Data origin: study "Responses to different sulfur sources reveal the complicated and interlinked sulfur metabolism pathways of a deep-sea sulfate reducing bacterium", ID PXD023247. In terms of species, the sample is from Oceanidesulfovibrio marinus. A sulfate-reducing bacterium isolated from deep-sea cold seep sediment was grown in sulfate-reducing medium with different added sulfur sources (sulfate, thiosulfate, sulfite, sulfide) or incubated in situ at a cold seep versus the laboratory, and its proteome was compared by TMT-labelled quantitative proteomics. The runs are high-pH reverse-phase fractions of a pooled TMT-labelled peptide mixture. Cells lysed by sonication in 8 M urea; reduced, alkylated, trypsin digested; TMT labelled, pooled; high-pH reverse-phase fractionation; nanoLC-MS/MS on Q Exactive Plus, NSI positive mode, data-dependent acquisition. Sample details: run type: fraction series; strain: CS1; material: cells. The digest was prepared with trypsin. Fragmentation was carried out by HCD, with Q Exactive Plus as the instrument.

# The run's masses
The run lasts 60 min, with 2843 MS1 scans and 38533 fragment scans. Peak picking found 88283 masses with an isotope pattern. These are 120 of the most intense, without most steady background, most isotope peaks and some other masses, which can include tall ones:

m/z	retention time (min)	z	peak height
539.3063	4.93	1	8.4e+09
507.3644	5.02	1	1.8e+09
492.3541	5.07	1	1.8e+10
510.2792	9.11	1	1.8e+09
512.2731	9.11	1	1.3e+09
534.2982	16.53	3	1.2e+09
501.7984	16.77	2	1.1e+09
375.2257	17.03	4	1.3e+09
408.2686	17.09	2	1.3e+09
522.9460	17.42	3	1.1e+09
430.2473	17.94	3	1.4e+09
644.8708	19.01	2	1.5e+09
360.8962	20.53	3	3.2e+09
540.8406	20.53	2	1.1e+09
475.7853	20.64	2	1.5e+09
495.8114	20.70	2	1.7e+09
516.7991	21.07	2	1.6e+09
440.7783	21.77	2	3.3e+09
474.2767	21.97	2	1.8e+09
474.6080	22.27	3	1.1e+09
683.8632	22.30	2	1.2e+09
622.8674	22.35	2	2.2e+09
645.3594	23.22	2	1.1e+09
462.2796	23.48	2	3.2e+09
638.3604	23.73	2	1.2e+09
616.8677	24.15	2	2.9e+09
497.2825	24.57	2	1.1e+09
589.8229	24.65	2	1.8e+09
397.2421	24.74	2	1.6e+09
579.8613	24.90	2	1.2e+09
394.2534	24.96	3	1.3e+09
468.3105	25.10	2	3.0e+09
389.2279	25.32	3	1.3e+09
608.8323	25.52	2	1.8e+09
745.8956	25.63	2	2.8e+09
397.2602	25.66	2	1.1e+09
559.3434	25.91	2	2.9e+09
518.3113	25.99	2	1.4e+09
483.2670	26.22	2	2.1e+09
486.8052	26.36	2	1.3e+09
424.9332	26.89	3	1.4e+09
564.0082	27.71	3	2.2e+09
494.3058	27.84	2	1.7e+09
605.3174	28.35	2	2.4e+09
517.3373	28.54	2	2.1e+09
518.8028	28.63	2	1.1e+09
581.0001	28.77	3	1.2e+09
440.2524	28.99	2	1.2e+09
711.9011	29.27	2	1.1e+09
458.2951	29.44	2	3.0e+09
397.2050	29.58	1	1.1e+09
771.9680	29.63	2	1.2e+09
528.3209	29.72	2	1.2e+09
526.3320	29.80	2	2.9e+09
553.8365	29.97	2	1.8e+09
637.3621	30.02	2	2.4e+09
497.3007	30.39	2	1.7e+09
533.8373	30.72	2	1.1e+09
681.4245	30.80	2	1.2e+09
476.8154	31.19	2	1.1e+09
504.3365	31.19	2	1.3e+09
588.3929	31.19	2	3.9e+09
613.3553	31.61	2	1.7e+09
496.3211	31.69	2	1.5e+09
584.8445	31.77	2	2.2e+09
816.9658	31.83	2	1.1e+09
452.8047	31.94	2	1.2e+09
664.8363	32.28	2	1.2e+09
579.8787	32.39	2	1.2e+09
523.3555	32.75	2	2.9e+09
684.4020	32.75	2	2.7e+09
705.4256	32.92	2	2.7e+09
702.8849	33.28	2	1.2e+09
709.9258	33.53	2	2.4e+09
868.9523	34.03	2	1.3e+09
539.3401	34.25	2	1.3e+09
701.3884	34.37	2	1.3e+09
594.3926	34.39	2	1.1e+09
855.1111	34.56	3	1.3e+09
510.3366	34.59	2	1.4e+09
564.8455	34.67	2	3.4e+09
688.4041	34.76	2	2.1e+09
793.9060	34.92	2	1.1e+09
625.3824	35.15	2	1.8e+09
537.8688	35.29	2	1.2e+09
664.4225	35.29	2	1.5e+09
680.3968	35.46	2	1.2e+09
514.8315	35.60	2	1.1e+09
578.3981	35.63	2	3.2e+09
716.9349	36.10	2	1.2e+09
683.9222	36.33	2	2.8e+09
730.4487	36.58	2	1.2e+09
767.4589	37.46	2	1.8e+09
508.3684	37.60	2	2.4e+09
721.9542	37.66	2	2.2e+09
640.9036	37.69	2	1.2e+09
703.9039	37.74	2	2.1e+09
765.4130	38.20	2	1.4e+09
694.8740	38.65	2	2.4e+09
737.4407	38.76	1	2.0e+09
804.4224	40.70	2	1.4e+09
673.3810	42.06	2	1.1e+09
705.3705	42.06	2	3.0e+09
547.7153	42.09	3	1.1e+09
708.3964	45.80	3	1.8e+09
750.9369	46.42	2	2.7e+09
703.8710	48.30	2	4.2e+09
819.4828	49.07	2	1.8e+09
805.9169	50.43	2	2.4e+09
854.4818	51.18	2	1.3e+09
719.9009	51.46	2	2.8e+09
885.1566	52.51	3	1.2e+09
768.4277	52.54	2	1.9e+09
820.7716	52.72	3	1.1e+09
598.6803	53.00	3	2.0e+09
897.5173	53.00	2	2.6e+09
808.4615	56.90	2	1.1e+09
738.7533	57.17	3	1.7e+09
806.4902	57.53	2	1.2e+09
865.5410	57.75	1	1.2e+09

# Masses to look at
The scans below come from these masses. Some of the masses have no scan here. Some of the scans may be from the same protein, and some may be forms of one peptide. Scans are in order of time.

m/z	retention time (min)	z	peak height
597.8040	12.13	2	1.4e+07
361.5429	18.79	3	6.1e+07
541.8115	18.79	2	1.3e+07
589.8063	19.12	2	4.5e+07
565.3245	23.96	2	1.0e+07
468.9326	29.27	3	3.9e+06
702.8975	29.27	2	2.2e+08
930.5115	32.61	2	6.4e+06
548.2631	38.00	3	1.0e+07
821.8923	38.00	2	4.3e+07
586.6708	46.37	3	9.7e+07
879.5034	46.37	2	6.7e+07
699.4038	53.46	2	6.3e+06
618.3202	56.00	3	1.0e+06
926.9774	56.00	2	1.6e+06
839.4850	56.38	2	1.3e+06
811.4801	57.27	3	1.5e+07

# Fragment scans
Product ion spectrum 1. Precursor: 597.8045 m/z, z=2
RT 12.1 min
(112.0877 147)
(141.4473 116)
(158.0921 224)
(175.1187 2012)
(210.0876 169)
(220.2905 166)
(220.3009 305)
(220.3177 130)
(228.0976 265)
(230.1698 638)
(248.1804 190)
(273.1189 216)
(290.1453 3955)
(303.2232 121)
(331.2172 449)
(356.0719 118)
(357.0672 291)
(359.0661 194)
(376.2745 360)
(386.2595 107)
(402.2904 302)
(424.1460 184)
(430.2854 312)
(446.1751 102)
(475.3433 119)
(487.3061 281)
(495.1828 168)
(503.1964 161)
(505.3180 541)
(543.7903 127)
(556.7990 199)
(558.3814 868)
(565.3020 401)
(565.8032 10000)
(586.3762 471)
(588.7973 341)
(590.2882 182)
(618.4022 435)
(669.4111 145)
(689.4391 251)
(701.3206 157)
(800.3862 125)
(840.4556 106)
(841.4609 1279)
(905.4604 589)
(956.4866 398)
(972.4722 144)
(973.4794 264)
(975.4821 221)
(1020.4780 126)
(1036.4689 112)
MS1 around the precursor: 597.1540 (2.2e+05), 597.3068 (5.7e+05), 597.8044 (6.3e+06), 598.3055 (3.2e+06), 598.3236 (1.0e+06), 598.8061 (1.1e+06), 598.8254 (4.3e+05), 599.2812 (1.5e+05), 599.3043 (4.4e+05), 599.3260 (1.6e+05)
Peak labels: 175.1187: y1+, 290.1453: y2+, 331.2172: b1+, 430.2854: b2+, 487.3061: b3+, 586.3762: b4+, 905.4604: b7+, 1020.4780: b8+, 158.0921: y1-NH3+, 273.1189: y2-NH3+, 701.3206: y7-CH4SO+, 800.3862: y8-CH4SO+, 669.4111: b5-CH4SO+, 841.4609: b7-CH4SO+, 956.4866: b8-CH4SO+, 303.2232: a1+, 402.2904: a2+, 558.3814: a4+, 565.8032: p-CH4SO++, 588.7973: p-H2O++, 112.0877: imm. R-NH3, 230.1698: cleaved tag
Top hit: [TMT6plex]-TVGVM[Oxidation]GDDR, firm

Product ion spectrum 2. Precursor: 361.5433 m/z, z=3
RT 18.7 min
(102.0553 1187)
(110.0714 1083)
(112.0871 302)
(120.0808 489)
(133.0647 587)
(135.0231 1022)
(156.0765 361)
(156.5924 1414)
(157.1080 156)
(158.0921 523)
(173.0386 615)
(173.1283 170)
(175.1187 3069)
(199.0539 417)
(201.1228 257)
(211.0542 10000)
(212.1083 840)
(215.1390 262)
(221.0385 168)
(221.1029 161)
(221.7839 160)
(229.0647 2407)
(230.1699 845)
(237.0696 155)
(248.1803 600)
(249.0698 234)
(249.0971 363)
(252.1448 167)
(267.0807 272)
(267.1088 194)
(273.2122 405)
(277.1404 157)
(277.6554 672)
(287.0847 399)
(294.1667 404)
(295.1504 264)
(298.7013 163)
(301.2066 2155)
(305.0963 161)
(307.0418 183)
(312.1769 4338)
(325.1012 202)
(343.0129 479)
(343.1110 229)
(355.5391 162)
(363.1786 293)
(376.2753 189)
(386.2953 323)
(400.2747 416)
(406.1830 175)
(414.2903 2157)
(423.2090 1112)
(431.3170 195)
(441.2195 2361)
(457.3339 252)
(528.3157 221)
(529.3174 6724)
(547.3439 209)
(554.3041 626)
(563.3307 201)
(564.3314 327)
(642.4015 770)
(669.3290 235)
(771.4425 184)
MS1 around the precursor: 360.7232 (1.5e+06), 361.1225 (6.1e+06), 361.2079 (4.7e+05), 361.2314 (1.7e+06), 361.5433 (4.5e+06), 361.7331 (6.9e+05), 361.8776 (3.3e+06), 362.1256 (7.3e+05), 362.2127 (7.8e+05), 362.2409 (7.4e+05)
Peak labels: 175.1187: y1+, 312.1769: y2+, 156.5924: y2++, 441.2195: y3+, 554.3041: y4+, 277.6554: y4++, 669.3290: y5+, 301.2066: b1+, 414.2903: b2+, 529.3174: b3+, 642.4015: b4+, 771.4425: b5+, 157.1080: y1-H2O+, 158.0921: y1-NH3+, 294.1667: y2-H2O+, 295.1504: y2-NH3+, 423.2090: y3-H2O+, 212.1083: y3-H2O++, 273.2122: a1+, 386.2953: a2+, 355.5391: p-H2O+++, 249.0971: EH-H2O internal, 267.1088: EH internal, 102.0553: imm. E, 110.0714: imm. H, 112.0871: imm. R-NH3, 230.1699: cleaved tag
Top hit: [TMT6plex]-ALDLEHR, firm

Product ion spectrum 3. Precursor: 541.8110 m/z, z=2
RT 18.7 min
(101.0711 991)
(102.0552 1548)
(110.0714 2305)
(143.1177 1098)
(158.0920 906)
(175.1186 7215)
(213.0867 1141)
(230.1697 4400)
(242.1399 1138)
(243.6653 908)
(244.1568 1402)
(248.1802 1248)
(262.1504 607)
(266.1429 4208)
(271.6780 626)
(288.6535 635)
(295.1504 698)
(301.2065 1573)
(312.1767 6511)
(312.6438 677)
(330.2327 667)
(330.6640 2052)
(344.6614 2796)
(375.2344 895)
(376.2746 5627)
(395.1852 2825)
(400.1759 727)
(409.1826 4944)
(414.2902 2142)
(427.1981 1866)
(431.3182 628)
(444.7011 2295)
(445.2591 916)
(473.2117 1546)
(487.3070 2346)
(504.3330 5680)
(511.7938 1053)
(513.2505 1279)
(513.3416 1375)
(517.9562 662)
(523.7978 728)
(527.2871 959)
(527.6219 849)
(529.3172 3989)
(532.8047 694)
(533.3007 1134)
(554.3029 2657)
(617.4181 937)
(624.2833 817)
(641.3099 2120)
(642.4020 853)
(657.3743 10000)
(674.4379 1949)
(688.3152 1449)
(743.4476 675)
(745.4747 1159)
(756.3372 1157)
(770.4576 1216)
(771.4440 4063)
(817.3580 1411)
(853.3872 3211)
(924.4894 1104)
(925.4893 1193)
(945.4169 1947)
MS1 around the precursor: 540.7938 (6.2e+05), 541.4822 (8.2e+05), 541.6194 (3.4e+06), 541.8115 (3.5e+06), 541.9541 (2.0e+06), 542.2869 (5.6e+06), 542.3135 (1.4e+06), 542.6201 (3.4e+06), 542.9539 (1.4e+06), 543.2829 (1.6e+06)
The same neutral mass as scan 2, in a different charge state and at about the same time. Recurring here: scan 2's b1+, b2+, b3+, b4+, b5+, y1+, y2+ and y4+.
Peak labels: 175.1186: y1+, 312.1767: y2+, 554.3029: y4+, 301.2065: b1+, 414.2902: b2+, 529.3172: b3+, 642.4020: b4+, 771.4440: b5+, 158.0920: y1-NH3+, 295.1504: y2-NH3+, 743.4476: a5+, 532.8047: p-H2O++, 533.3007: p-NH3++, 102.0552: imm. E, 110.0714: imm. H, 230.1697: cleaved tag
Top hit: [TMT6plex]-ALDLEHR, firm

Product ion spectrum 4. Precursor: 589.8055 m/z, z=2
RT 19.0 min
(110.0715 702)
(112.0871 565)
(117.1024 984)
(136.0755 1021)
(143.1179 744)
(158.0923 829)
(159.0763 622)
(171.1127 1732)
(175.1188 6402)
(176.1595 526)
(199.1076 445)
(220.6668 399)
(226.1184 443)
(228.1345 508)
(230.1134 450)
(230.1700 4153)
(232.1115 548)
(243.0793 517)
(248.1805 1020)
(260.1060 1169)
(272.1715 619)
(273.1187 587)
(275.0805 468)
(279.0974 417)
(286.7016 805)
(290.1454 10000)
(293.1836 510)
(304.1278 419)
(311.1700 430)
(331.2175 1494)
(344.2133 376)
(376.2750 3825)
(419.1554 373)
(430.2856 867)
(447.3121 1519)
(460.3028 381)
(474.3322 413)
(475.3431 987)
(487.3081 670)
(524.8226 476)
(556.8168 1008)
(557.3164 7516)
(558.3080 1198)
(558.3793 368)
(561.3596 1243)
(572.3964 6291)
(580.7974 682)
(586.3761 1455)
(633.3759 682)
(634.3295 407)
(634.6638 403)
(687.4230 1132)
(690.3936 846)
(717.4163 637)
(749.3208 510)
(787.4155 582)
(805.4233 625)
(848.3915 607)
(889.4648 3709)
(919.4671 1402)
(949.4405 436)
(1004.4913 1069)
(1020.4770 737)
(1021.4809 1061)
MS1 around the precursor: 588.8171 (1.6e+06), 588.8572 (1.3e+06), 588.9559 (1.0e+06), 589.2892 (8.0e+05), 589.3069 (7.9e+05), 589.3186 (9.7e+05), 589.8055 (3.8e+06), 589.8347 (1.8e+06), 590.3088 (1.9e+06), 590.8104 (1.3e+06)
Relative to scan 1, this peptide measures about 16.00 Da lighter. Recurring here: that scan's b1+, b2+, b3+, b4+, y1+ and y2+. Moved by the same mass: scan 1's b7+ to 889.4648, b8+ to 1004.4913.
Peak labels: 175.1188: y1+, 290.1454: y2+, 749.3208: y7+, 848.3915: y8+, 331.2175: b1+, 430.2856: b2+, 487.3081: b3+, 586.3761: b4+, 717.4163: b5+, 889.4648: b7+, 1004.4913: b8+, 158.0923: y1-NH3+, 273.1187: y2-NH3+, 558.3793: a4+, 580.7974: p-H2O++, 112.0871: imm. R-NH3, 230.1700: cleaved tag
Top hit: [TMT6plex]-TVGVMGDDR, firm

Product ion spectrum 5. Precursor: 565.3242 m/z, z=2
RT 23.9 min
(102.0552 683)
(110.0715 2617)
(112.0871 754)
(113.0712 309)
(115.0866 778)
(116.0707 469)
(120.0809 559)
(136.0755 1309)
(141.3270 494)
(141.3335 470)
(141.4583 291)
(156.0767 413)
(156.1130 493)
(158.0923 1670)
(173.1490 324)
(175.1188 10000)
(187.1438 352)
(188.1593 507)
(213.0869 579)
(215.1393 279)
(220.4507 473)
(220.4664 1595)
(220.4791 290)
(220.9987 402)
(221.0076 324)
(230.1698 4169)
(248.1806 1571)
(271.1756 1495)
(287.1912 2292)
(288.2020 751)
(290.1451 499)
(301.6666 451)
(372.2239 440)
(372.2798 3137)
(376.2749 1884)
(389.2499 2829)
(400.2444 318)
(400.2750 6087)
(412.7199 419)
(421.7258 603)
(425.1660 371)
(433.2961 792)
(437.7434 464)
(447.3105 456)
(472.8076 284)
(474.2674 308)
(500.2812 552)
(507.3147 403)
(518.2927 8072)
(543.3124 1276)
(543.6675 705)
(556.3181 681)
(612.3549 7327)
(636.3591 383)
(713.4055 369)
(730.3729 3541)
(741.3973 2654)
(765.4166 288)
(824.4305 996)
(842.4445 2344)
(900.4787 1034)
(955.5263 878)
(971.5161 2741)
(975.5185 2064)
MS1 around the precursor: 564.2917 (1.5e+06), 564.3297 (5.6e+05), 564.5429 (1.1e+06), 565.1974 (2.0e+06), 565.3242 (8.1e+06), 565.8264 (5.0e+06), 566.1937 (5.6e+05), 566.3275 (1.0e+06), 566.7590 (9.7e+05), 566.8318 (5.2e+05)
Peak labels: 175.1188: y1+, 288.2020: y2+, 389.2499: y3+, 518.2927: y4+, 730.3729: y6+, 287.1912: b1+, 400.2750: b2+, 612.3549: b4+, 741.3973: b5+, 842.4445: b6+, 955.5263: b7+, 158.0923: y1-NH3+, 271.1756: y2-NH3+, 372.2239: y3-NH3+, 500.2812: y4-H2O+, 824.4305: b6-H2O+, 372.2798: a2+, 713.4055: a5+, 556.3181: p-H2O++, 187.1438: TL-CO internal, 213.0869: PD internal, 215.1393: TL internal, 102.0552: imm. E, 112.0871: imm. R-NH3, 230.1698: cleaved tag
Top hit: [TMT6plex]-GIPDETLR, firm

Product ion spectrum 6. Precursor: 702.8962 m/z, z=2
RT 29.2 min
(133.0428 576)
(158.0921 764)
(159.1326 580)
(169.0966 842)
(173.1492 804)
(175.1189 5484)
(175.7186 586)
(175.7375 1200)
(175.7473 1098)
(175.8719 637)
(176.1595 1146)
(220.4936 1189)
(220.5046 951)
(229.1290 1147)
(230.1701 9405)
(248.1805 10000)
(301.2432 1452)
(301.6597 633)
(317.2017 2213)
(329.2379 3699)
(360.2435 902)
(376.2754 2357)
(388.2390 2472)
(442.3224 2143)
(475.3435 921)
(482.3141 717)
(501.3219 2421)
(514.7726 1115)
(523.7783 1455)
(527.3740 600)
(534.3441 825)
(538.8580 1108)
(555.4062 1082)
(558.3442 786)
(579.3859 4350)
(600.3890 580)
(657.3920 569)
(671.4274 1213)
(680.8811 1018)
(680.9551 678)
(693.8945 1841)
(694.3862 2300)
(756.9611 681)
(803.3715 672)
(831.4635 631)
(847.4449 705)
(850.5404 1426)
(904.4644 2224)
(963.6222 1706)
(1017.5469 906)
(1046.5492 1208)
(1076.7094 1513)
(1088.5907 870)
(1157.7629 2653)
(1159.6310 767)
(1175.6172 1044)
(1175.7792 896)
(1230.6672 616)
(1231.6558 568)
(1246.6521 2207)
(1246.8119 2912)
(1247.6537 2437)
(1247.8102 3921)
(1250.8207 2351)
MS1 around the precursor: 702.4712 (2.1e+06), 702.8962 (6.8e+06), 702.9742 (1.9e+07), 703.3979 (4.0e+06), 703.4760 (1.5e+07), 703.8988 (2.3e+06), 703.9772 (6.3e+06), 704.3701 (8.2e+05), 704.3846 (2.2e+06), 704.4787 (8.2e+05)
Peak labels: 175.1189: y1+, 847.4449: y7+, 904.4644: y8+, 1017.5469: y9+, 1088.5907: y10+, 317.2017: b1+, 388.2390: b2+, 501.3219: b3+, 558.3442: b4+, 671.4274: b5+, 831.4635: b6+, 1046.5492: b8+, 1159.6310: b9+, 1230.6672: b10+, 158.0921: y1-NH3+, 229.1290: y2-NH3+, 360.2435: a2+, 693.8945: p-H2O++, 694.3862: p-NH3++, 133.0428: imm. C(cam), 230.1701: cleaved tag
Top hit: [TMT6plex]-SAIGLC[Carbamidomethyl]NTIAR, firm

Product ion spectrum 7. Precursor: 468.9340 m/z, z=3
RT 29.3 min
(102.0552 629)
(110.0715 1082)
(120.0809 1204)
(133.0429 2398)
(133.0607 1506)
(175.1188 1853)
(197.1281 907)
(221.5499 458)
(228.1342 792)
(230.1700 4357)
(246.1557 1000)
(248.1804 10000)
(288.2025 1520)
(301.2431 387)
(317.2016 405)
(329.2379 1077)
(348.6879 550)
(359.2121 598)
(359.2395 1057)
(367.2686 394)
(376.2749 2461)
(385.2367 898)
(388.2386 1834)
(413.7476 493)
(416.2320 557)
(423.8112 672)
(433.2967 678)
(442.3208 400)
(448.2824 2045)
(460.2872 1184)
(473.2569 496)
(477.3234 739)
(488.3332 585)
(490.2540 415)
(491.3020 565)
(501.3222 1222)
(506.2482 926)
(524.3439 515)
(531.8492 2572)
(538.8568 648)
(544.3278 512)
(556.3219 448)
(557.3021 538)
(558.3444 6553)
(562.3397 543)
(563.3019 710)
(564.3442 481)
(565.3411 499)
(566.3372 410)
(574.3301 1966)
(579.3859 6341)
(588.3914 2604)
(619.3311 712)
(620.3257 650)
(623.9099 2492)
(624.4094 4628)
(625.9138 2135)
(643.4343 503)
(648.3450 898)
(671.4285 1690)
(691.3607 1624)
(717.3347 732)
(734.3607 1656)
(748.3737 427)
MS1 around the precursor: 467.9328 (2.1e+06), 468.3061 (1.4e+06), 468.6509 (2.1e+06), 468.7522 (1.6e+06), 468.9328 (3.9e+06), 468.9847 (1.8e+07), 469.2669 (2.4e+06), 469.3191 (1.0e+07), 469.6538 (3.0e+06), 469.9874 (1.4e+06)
The same neutral mass as scan 6, at another charge and at about the same time. The peaks in common include scan 6's b1+, b2+, b3+, b4+, b5+ and y1+.
Peak labels: 175.1188: y1+, 246.1557: y2+, 359.2395: y3+, 460.2872: y4+, 574.3301: y5+, 734.3607: y6+, 317.2016: b1+, 388.2386: b2+, 501.3222: b3+, 558.3444: b4+, 671.4285: b5+, 556.3219: y5-H2O+, 557.3021: y5-NH3+, 717.3347: y6-NH3+, 643.4343: a5+, 133.0429: imm. C(cam), 230.1700: cleaved tag
Top hit: [TMT6plex]-SAIGLC[Carbamidomethyl]NTIAR, firm

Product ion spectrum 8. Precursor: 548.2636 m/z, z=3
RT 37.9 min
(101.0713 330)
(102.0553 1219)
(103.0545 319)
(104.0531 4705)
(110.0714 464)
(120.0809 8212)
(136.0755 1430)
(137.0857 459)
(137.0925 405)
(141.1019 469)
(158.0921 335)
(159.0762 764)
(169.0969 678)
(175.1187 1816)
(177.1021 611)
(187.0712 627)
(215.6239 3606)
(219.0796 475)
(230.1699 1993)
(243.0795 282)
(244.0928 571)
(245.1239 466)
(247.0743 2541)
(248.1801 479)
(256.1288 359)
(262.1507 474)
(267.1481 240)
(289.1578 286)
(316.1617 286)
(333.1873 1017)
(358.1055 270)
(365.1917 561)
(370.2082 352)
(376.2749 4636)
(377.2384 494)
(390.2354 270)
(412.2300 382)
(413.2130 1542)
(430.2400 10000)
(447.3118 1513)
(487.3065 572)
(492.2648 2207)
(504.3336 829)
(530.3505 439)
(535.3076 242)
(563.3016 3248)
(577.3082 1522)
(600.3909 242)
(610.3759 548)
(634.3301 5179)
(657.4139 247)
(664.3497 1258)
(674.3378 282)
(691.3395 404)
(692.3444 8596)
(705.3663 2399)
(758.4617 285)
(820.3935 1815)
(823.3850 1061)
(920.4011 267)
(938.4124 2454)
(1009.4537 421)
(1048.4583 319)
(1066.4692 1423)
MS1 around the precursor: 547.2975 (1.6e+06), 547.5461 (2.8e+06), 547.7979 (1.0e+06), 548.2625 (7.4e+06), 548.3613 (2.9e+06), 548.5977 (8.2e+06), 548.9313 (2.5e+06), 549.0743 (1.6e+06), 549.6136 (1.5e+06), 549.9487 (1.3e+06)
Peak labels: 175.1187: y1+, 262.1507: y2+, 333.1873: y3+, 430.2400: y4+, 215.6239: y4++, 577.3082: y5+, 289.1578: y5++, 634.3301: y6+, 705.3663: y7+, 820.3935: y8+, 377.2384: b1+, 492.2648: b2+, 563.3016: b3+, 692.3444: b4+, 823.3850: b5+, 938.4124: b6+, 1009.4537: b7+, 1066.4692: b8+, 158.0921: y1-NH3+, 245.1239: y2-NH3+, 316.1617: y3-NH3+, 412.2300: y4-H2O+, 413.2130: y4-NH3+, 674.3378: b4-H2O+, 920.4011: b6-H2O+, 1048.4583: b8-H2O+, 535.3076: a3+, 664.3497: a4+, 141.1019: PA-CO internal, 159.0762: AS internal, 169.0969: PA internal, 187.0712: DA internal, 219.0796: MD-CO internal, 244.0928: DAG internal, 247.0743: MD internal, 256.1288: PAS internal, 102.0553: imm. E, 104.0531: imm. M, 120.0809: imm. F, 230.1699: cleaved tag
Top hit: [TMT6plex]-FDAEMDAGFPASR, firm

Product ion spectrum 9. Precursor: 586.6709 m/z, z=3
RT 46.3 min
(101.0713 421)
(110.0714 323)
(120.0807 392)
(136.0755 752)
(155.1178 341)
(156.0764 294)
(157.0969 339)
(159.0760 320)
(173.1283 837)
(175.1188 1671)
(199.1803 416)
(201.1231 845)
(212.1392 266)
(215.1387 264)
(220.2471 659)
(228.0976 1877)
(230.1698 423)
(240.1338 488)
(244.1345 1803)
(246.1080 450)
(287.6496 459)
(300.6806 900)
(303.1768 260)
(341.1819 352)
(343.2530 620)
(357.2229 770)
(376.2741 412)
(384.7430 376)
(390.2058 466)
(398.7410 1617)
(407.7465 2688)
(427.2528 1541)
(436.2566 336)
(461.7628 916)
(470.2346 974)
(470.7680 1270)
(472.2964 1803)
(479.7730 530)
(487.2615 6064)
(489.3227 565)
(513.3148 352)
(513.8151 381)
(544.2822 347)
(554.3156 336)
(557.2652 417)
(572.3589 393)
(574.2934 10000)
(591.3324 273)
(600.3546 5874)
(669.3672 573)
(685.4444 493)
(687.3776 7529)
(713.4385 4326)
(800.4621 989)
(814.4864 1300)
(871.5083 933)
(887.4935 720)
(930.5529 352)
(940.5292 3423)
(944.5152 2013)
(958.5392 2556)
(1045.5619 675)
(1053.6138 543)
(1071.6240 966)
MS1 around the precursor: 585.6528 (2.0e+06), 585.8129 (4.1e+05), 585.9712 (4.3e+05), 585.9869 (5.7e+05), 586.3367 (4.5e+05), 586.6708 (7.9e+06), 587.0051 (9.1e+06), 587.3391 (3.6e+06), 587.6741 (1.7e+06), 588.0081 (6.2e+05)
Peak labels: 175.1188: y1+, 303.1768: y2+, 390.2058: y3+, 487.2615: y4+, 244.1345: y4++, 574.2934: y5+, 287.6496: y5++, 687.3776: y6+, 800.4621: y7+, 887.4935: y8+, 944.5152: y9+, 1045.5619: y10+, 343.2530: b1+, 472.2964: b2+, 600.3546: b3+, 713.4385: b4+, 814.4864: b5+, 871.5083: b6+, 958.5392: b7+, 1071.6240: b8+, 470.2346: y4-NH3+, 557.2652: y5-NH3+, 669.3672: y6-H2O+, 940.5292: b7-H2O+, 1053.6138: b8-H2O+, 572.3589: a3+, 685.4444: a4+, 159.0760: TG internal, 173.1283: SL-CO internal, 201.1231: SL internal, 215.1387: LT internal, 228.0976: TGS-H2O internal, 246.1080: TGS internal, 101.0713: imm. Q, 230.1698: cleaved tag
Top hit: [TMT6plex]-LEQLTGSLLSPSQR, firm

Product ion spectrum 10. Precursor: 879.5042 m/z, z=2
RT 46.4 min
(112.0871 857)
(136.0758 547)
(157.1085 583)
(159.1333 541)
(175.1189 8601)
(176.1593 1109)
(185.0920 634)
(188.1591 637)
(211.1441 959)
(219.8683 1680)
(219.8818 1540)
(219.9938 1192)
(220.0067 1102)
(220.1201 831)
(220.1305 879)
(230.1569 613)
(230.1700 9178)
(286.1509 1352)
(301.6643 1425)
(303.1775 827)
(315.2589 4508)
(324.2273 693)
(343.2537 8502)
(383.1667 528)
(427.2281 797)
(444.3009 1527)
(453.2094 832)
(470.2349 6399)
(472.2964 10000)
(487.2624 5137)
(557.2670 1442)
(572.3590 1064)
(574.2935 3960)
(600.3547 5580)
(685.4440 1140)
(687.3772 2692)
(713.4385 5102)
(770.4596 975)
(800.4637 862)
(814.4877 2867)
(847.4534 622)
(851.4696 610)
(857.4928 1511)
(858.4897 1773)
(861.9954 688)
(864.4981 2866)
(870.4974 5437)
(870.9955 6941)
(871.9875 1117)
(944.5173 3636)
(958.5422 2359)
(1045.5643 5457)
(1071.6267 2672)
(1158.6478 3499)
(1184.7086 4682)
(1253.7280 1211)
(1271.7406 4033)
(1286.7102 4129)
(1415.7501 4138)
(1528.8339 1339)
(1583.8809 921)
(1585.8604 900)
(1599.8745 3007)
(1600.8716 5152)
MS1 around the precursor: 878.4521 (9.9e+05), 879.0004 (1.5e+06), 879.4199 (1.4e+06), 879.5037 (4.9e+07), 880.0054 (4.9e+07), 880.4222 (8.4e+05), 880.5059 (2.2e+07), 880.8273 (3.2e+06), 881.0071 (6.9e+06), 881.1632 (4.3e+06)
The same neutral mass as scan 9, in a different charge state and at about the same time. Recurring here: scan 9's y1+, y2+, y4+, y5+, y6+, y7+, y9+ and y10+.
Peak labels: 175.1189: y1+, 303.1775: y2+, 487.2624: y4+, 574.2935: y5+, 687.3772: y6+, 800.4637: y7+, 944.5173: y9+, 1045.5643: y10+, 1158.6478: y11+, 1286.7102: y12+, 1415.7501: y13+, 343.2537: b1+, 472.2964: b2+, 600.3547: b3+, 713.4385: b4+, 814.4877: b5+, 958.5422: b7+, 1071.6267: b8+, 1184.7086: b9+, 1271.7406: b10+, 1583.8809: b13+, 157.1085: y1-H2O+, 286.1509: y2-NH3+, 470.2349: y4-NH3+, 557.2670: y5-NH3+, 1253.7280: b10-H2O+, 315.2589: a1+, 444.3009: a2+, 572.3590: a3+, 685.4440: a4+, 870.4974: p-H2O++, 870.9955: p-NH3++, 185.0920: SP internal, 112.0871: imm. R-NH3, 230.1700: cleaved tag
Top hit: [TMT6plex]-LEQLTGSLLSPSQR, firm

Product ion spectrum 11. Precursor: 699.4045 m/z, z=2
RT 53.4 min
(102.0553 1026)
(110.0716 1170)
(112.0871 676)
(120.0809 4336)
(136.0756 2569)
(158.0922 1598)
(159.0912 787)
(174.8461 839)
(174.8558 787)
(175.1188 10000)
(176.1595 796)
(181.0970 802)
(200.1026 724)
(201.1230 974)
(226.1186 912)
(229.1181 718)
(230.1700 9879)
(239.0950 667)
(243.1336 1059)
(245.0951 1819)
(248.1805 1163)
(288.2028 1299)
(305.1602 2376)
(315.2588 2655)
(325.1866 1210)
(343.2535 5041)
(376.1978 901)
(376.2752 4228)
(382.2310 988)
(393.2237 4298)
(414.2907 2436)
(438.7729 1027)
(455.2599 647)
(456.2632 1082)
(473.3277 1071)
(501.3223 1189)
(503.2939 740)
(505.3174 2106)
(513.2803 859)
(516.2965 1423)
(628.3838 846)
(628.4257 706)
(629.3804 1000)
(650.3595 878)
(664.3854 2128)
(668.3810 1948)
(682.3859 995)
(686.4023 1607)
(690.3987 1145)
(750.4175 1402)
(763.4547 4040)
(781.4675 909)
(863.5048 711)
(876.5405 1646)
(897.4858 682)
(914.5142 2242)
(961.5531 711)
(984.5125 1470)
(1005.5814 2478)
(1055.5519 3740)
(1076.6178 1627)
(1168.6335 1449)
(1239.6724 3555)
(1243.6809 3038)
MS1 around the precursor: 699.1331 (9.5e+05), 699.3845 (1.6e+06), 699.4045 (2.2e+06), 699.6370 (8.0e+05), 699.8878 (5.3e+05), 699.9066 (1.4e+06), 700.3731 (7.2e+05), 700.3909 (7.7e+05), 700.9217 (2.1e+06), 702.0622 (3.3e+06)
Peak labels: 175.1188: y1+, 393.2237: y3+, 897.4858: y7+, 984.5125: y8+, 1055.5519: y9+, 343.2535: b1+, 414.2907: b2+, 501.3223: b3+, 664.3854: b4+, 763.4547: b5+, 876.5405: b6+, 1005.5814: b7+, 1076.6178: b8+, 158.0922: y1-NH3+, 305.1602: y2-NH3+, 376.1978: y3-NH3+, 315.2588: a1+, 473.3277: a3+, 690.3987: p-H2O++, 243.1336: IE internal, 102.0553: imm. E, 112.0871: imm. R-NH3, 120.0809: imm. F, 136.0756: imm. Y, 230.1700: cleaved tag
Top hit: [TMT6plex]-LASYVIEAFR, firm
Likely interfering peptide: [TMT6plex]-ASQLGLDISNAQIIDPM[Oxidation]LYEK[TMT6plex] (4+), giving 376.2752: y1+, 505.3174: y2+, 516.2965: b3+, 629.3804: b4+, 668.3810: y3+, 686.4023: b5+, 781.4675: y4+, 914.5142: b7+

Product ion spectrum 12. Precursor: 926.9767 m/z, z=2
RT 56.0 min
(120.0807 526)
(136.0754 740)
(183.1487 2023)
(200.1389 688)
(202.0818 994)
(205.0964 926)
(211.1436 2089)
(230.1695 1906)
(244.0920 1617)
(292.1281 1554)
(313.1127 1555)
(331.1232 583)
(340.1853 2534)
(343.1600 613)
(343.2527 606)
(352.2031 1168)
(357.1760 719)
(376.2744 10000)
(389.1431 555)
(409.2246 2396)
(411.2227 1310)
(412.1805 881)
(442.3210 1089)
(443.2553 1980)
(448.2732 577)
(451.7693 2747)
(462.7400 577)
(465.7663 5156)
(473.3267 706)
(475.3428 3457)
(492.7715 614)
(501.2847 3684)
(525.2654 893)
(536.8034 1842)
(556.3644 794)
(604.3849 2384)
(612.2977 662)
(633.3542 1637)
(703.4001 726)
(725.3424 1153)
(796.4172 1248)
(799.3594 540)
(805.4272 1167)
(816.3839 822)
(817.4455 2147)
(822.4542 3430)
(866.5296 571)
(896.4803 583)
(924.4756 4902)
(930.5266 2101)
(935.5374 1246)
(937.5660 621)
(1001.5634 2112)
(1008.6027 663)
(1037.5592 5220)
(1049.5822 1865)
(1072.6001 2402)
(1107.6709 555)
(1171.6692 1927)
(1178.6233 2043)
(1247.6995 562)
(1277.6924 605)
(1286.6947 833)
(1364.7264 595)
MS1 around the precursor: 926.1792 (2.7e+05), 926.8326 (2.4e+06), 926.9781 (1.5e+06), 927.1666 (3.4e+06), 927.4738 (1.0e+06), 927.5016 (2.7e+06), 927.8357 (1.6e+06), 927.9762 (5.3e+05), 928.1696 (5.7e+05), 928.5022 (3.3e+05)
Peak labels: 205.0964: y1+, 292.1281: y2+, 816.3839: y7+, 448.2732: b2+, 633.3542: b4+, 796.4172: b5+, 924.4756: b6+, 1037.5592: b7+, 1247.6995: b9+, 389.1431: y3-NH3+, 799.3594: y7-NH3+, 896.4803: a6+, 120.0807: imm. F, 136.0754: imm. Y, 230.1695: cleaved tag
Top hit: [TMT6plex]-FAANYQLPIEANSW, firm

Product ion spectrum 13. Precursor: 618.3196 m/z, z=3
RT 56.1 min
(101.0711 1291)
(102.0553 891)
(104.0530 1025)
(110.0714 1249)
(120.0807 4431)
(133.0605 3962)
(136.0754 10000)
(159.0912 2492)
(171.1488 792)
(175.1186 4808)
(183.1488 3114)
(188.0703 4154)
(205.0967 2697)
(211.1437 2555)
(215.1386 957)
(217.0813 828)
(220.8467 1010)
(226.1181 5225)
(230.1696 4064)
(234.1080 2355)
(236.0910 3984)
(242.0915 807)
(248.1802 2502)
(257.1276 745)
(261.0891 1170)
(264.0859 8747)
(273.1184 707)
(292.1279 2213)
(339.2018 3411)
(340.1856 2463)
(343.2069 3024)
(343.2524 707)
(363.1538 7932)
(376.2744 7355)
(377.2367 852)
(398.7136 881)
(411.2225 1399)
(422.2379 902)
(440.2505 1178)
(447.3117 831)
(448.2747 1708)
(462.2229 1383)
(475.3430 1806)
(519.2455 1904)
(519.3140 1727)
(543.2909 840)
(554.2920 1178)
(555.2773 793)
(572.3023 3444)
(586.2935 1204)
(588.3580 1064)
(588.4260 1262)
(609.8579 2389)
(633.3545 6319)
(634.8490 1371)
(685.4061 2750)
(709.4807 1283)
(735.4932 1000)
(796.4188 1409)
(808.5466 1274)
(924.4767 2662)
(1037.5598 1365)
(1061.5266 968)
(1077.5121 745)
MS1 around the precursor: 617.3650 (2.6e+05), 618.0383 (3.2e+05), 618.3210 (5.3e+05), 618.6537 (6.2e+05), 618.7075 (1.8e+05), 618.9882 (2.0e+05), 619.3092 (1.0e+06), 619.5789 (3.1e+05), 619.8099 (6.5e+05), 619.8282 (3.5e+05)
Same neutral mass as scan 12, at another charge and at about the same time. The peaks in common include that scan's b2+, b4+, b5+, b6+, b7+, y1+ and y2+.
Peak labels: 205.0967: y1+, 292.1279: y2+, 377.2367: b1+, 448.2747: b2+, 519.3140: b3+, 633.3545: b4+, 796.4188: b5+, 924.4767: b6+, 1037.5598: b7+, 273.1184: ANS internal, 339.2018: QLP internal, 340.1856: PIE internal, 411.2225: PIEA internal, 101.0711: imm. Q, 102.0553: imm. E, 120.0807: imm. F, 136.0754: imm. Y, 159.0912: imm. W, 230.1696: cleaved tag
Top hit: [TMT6plex]-FAANYQLPIEANSW, firm

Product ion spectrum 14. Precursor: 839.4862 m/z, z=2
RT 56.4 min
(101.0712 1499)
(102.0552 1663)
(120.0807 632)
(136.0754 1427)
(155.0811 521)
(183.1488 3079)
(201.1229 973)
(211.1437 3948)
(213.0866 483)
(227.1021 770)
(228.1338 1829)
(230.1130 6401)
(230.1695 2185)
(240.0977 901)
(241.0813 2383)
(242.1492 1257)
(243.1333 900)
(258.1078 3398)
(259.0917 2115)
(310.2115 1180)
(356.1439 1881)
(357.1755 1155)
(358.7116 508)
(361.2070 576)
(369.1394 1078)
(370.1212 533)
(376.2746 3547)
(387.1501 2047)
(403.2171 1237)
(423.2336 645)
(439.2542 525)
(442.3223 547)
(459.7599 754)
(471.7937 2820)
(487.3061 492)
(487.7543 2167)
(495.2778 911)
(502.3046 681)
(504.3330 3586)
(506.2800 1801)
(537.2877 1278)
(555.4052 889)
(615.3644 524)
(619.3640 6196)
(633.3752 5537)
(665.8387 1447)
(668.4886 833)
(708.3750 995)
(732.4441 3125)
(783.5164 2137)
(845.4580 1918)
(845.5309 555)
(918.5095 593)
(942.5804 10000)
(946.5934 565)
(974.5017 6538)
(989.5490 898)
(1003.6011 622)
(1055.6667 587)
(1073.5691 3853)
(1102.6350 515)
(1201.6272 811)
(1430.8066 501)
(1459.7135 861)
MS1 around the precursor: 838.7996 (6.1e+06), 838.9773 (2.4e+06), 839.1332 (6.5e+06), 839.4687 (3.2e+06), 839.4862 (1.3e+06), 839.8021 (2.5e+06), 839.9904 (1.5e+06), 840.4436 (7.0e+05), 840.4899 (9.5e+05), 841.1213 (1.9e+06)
Peak labels: 361.2070: y3+, 442.3223: b2+, 555.4052: b3+, 668.4886: b4+, 783.5164: b5+, 1003.6011: b7+, 242.1492: y2-H2O+, 243.1333: y2-NH3+, 101.0712: imm. Q, 136.0754: imm. Y, 230.1695: cleaved tag
Top hit: [TMT6plex]-VIIIDYGSQVTQL, good

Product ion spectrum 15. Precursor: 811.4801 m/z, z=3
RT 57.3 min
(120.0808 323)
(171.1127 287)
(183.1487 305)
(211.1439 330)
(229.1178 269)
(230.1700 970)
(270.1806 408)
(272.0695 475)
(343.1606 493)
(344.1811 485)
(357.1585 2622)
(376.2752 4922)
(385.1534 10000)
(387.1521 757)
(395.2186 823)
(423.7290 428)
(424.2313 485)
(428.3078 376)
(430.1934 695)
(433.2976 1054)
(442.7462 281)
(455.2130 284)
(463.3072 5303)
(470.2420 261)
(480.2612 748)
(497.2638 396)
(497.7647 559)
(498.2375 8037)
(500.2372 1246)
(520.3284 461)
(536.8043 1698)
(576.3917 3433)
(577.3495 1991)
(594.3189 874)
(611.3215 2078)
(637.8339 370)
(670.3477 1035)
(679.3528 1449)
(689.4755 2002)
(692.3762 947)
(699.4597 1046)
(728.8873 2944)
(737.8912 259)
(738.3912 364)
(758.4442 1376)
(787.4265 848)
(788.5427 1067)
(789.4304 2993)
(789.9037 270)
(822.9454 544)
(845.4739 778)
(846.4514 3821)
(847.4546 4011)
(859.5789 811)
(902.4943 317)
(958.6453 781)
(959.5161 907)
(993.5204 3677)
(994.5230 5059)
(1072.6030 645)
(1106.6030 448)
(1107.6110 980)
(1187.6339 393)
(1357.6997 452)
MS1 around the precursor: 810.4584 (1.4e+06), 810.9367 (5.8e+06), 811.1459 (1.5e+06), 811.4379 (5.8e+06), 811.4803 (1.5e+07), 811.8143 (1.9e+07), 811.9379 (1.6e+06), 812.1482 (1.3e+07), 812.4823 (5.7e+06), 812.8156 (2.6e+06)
Peak labels: 376.2752: y1+, 463.3072: y2+, 576.3917: y3+, 689.4755: y4+, 788.5427: y5+, 859.5789: y6+, 958.6453: y7+, 428.3078: b2+, 758.4442: b5+, 845.4739: b6+, 902.4943: b7+, 959.5161: b8+, 1072.6030: b9+, 1187.6339: b10+, 1357.6997: b12-H2O+, 270.1806: VVA internal, 343.1606: GGID internal, 230.1700: cleaved tag
Top hit: [TMT6plex]-VVC[Carbamidomethyl]GLSGGIDSTVVAVLLSK[TMT6plex], firm

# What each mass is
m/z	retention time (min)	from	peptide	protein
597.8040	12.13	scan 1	[TMT6plex]-TVGVM[Oxidation]GDDR	guaA
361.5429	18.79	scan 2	[TMT6plex]-ALDLEHR	MmgE/PrpD family protein (A0A6P1ZNL8)
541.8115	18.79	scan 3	[TMT6plex]-ALDLEHR	MmgE/PrpD family protein (A0A6P1ZNL8)
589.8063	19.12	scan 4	[TMT6plex]-TVGVMGDDR	guaA
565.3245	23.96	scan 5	[TMT6plex]-GIPDETLR	HD family phosphohydrolase (A0A6P1ZL16)
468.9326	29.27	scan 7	[TMT6plex]-SAIGLC[Carbamidomethyl]NTIAR	HD family phosphohydrolase (A0A6P1ZL16)
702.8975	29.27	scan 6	[TMT6plex]-SAIGLC[Carbamidomethyl]NTIAR	HD family phosphohydrolase (A0A6P1ZL16)
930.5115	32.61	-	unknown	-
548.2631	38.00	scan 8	[TMT6plex]-FDAEMDAGFPASR	MmgE/PrpD family protein (A0A6P1ZNL8)
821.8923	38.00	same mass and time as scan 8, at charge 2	[TMT6plex]-FDAEMDAGFPASR	MmgE/PrpD family protein (A0A6P1ZNL8)
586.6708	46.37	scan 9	[TMT6plex]-LEQLTGSLLSPSQR	MmgE/PrpD family protein (A0A6P1ZNL8)
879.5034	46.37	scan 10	[TMT6plex]-LEQLTGSLLSPSQR	MmgE/PrpD family protein (A0A6P1ZNL8)
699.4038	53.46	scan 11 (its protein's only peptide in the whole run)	[TMT6plex]-LASYVIEAFR	LysR family transcriptional regulator (A0A6P1ZCC3) (rests on one peptide)
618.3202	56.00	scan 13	[TMT6plex]-FAANYQLPIEANSW	HD family phosphohydrolase (A0A6P1ZL16)
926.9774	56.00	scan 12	[TMT6plex]-FAANYQLPIEANSW	HD family phosphohydrolase (A0A6P1ZL16)
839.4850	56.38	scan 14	[TMT6plex]-VIIIDYGSQVTQL	guaA
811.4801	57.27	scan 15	[TMT6plex]-VVC[Carbamidomethyl]GLSGGIDSTVVAVLLSK[TMT6plex]	guaA

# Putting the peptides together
- Scans 1, 4, 14 and 15: 3 peptides of GMP synthase [glutamine-hydrolyzing] (guaA, A0A6M4X9F0). These scans cover residues 7-19, 221-240 and 446-454 of its 515 residues.
- Scans 2, 3, 8, 9 and 10: 3 peptides of MmgE/PrpD family protein (DQK91_02570, A0A6P1ZNL8). These scans cover residues 366-378, 416-429 and 436-442 of its 455 residues.
- Scans 5, 6, 7, 12 and 13: 3 peptides of HD family phosphohydrolase (DQK91_03820, A0A6P1ZL16). These scans cover residues 7-17, 144-151 and 163-176 of its 439 residues.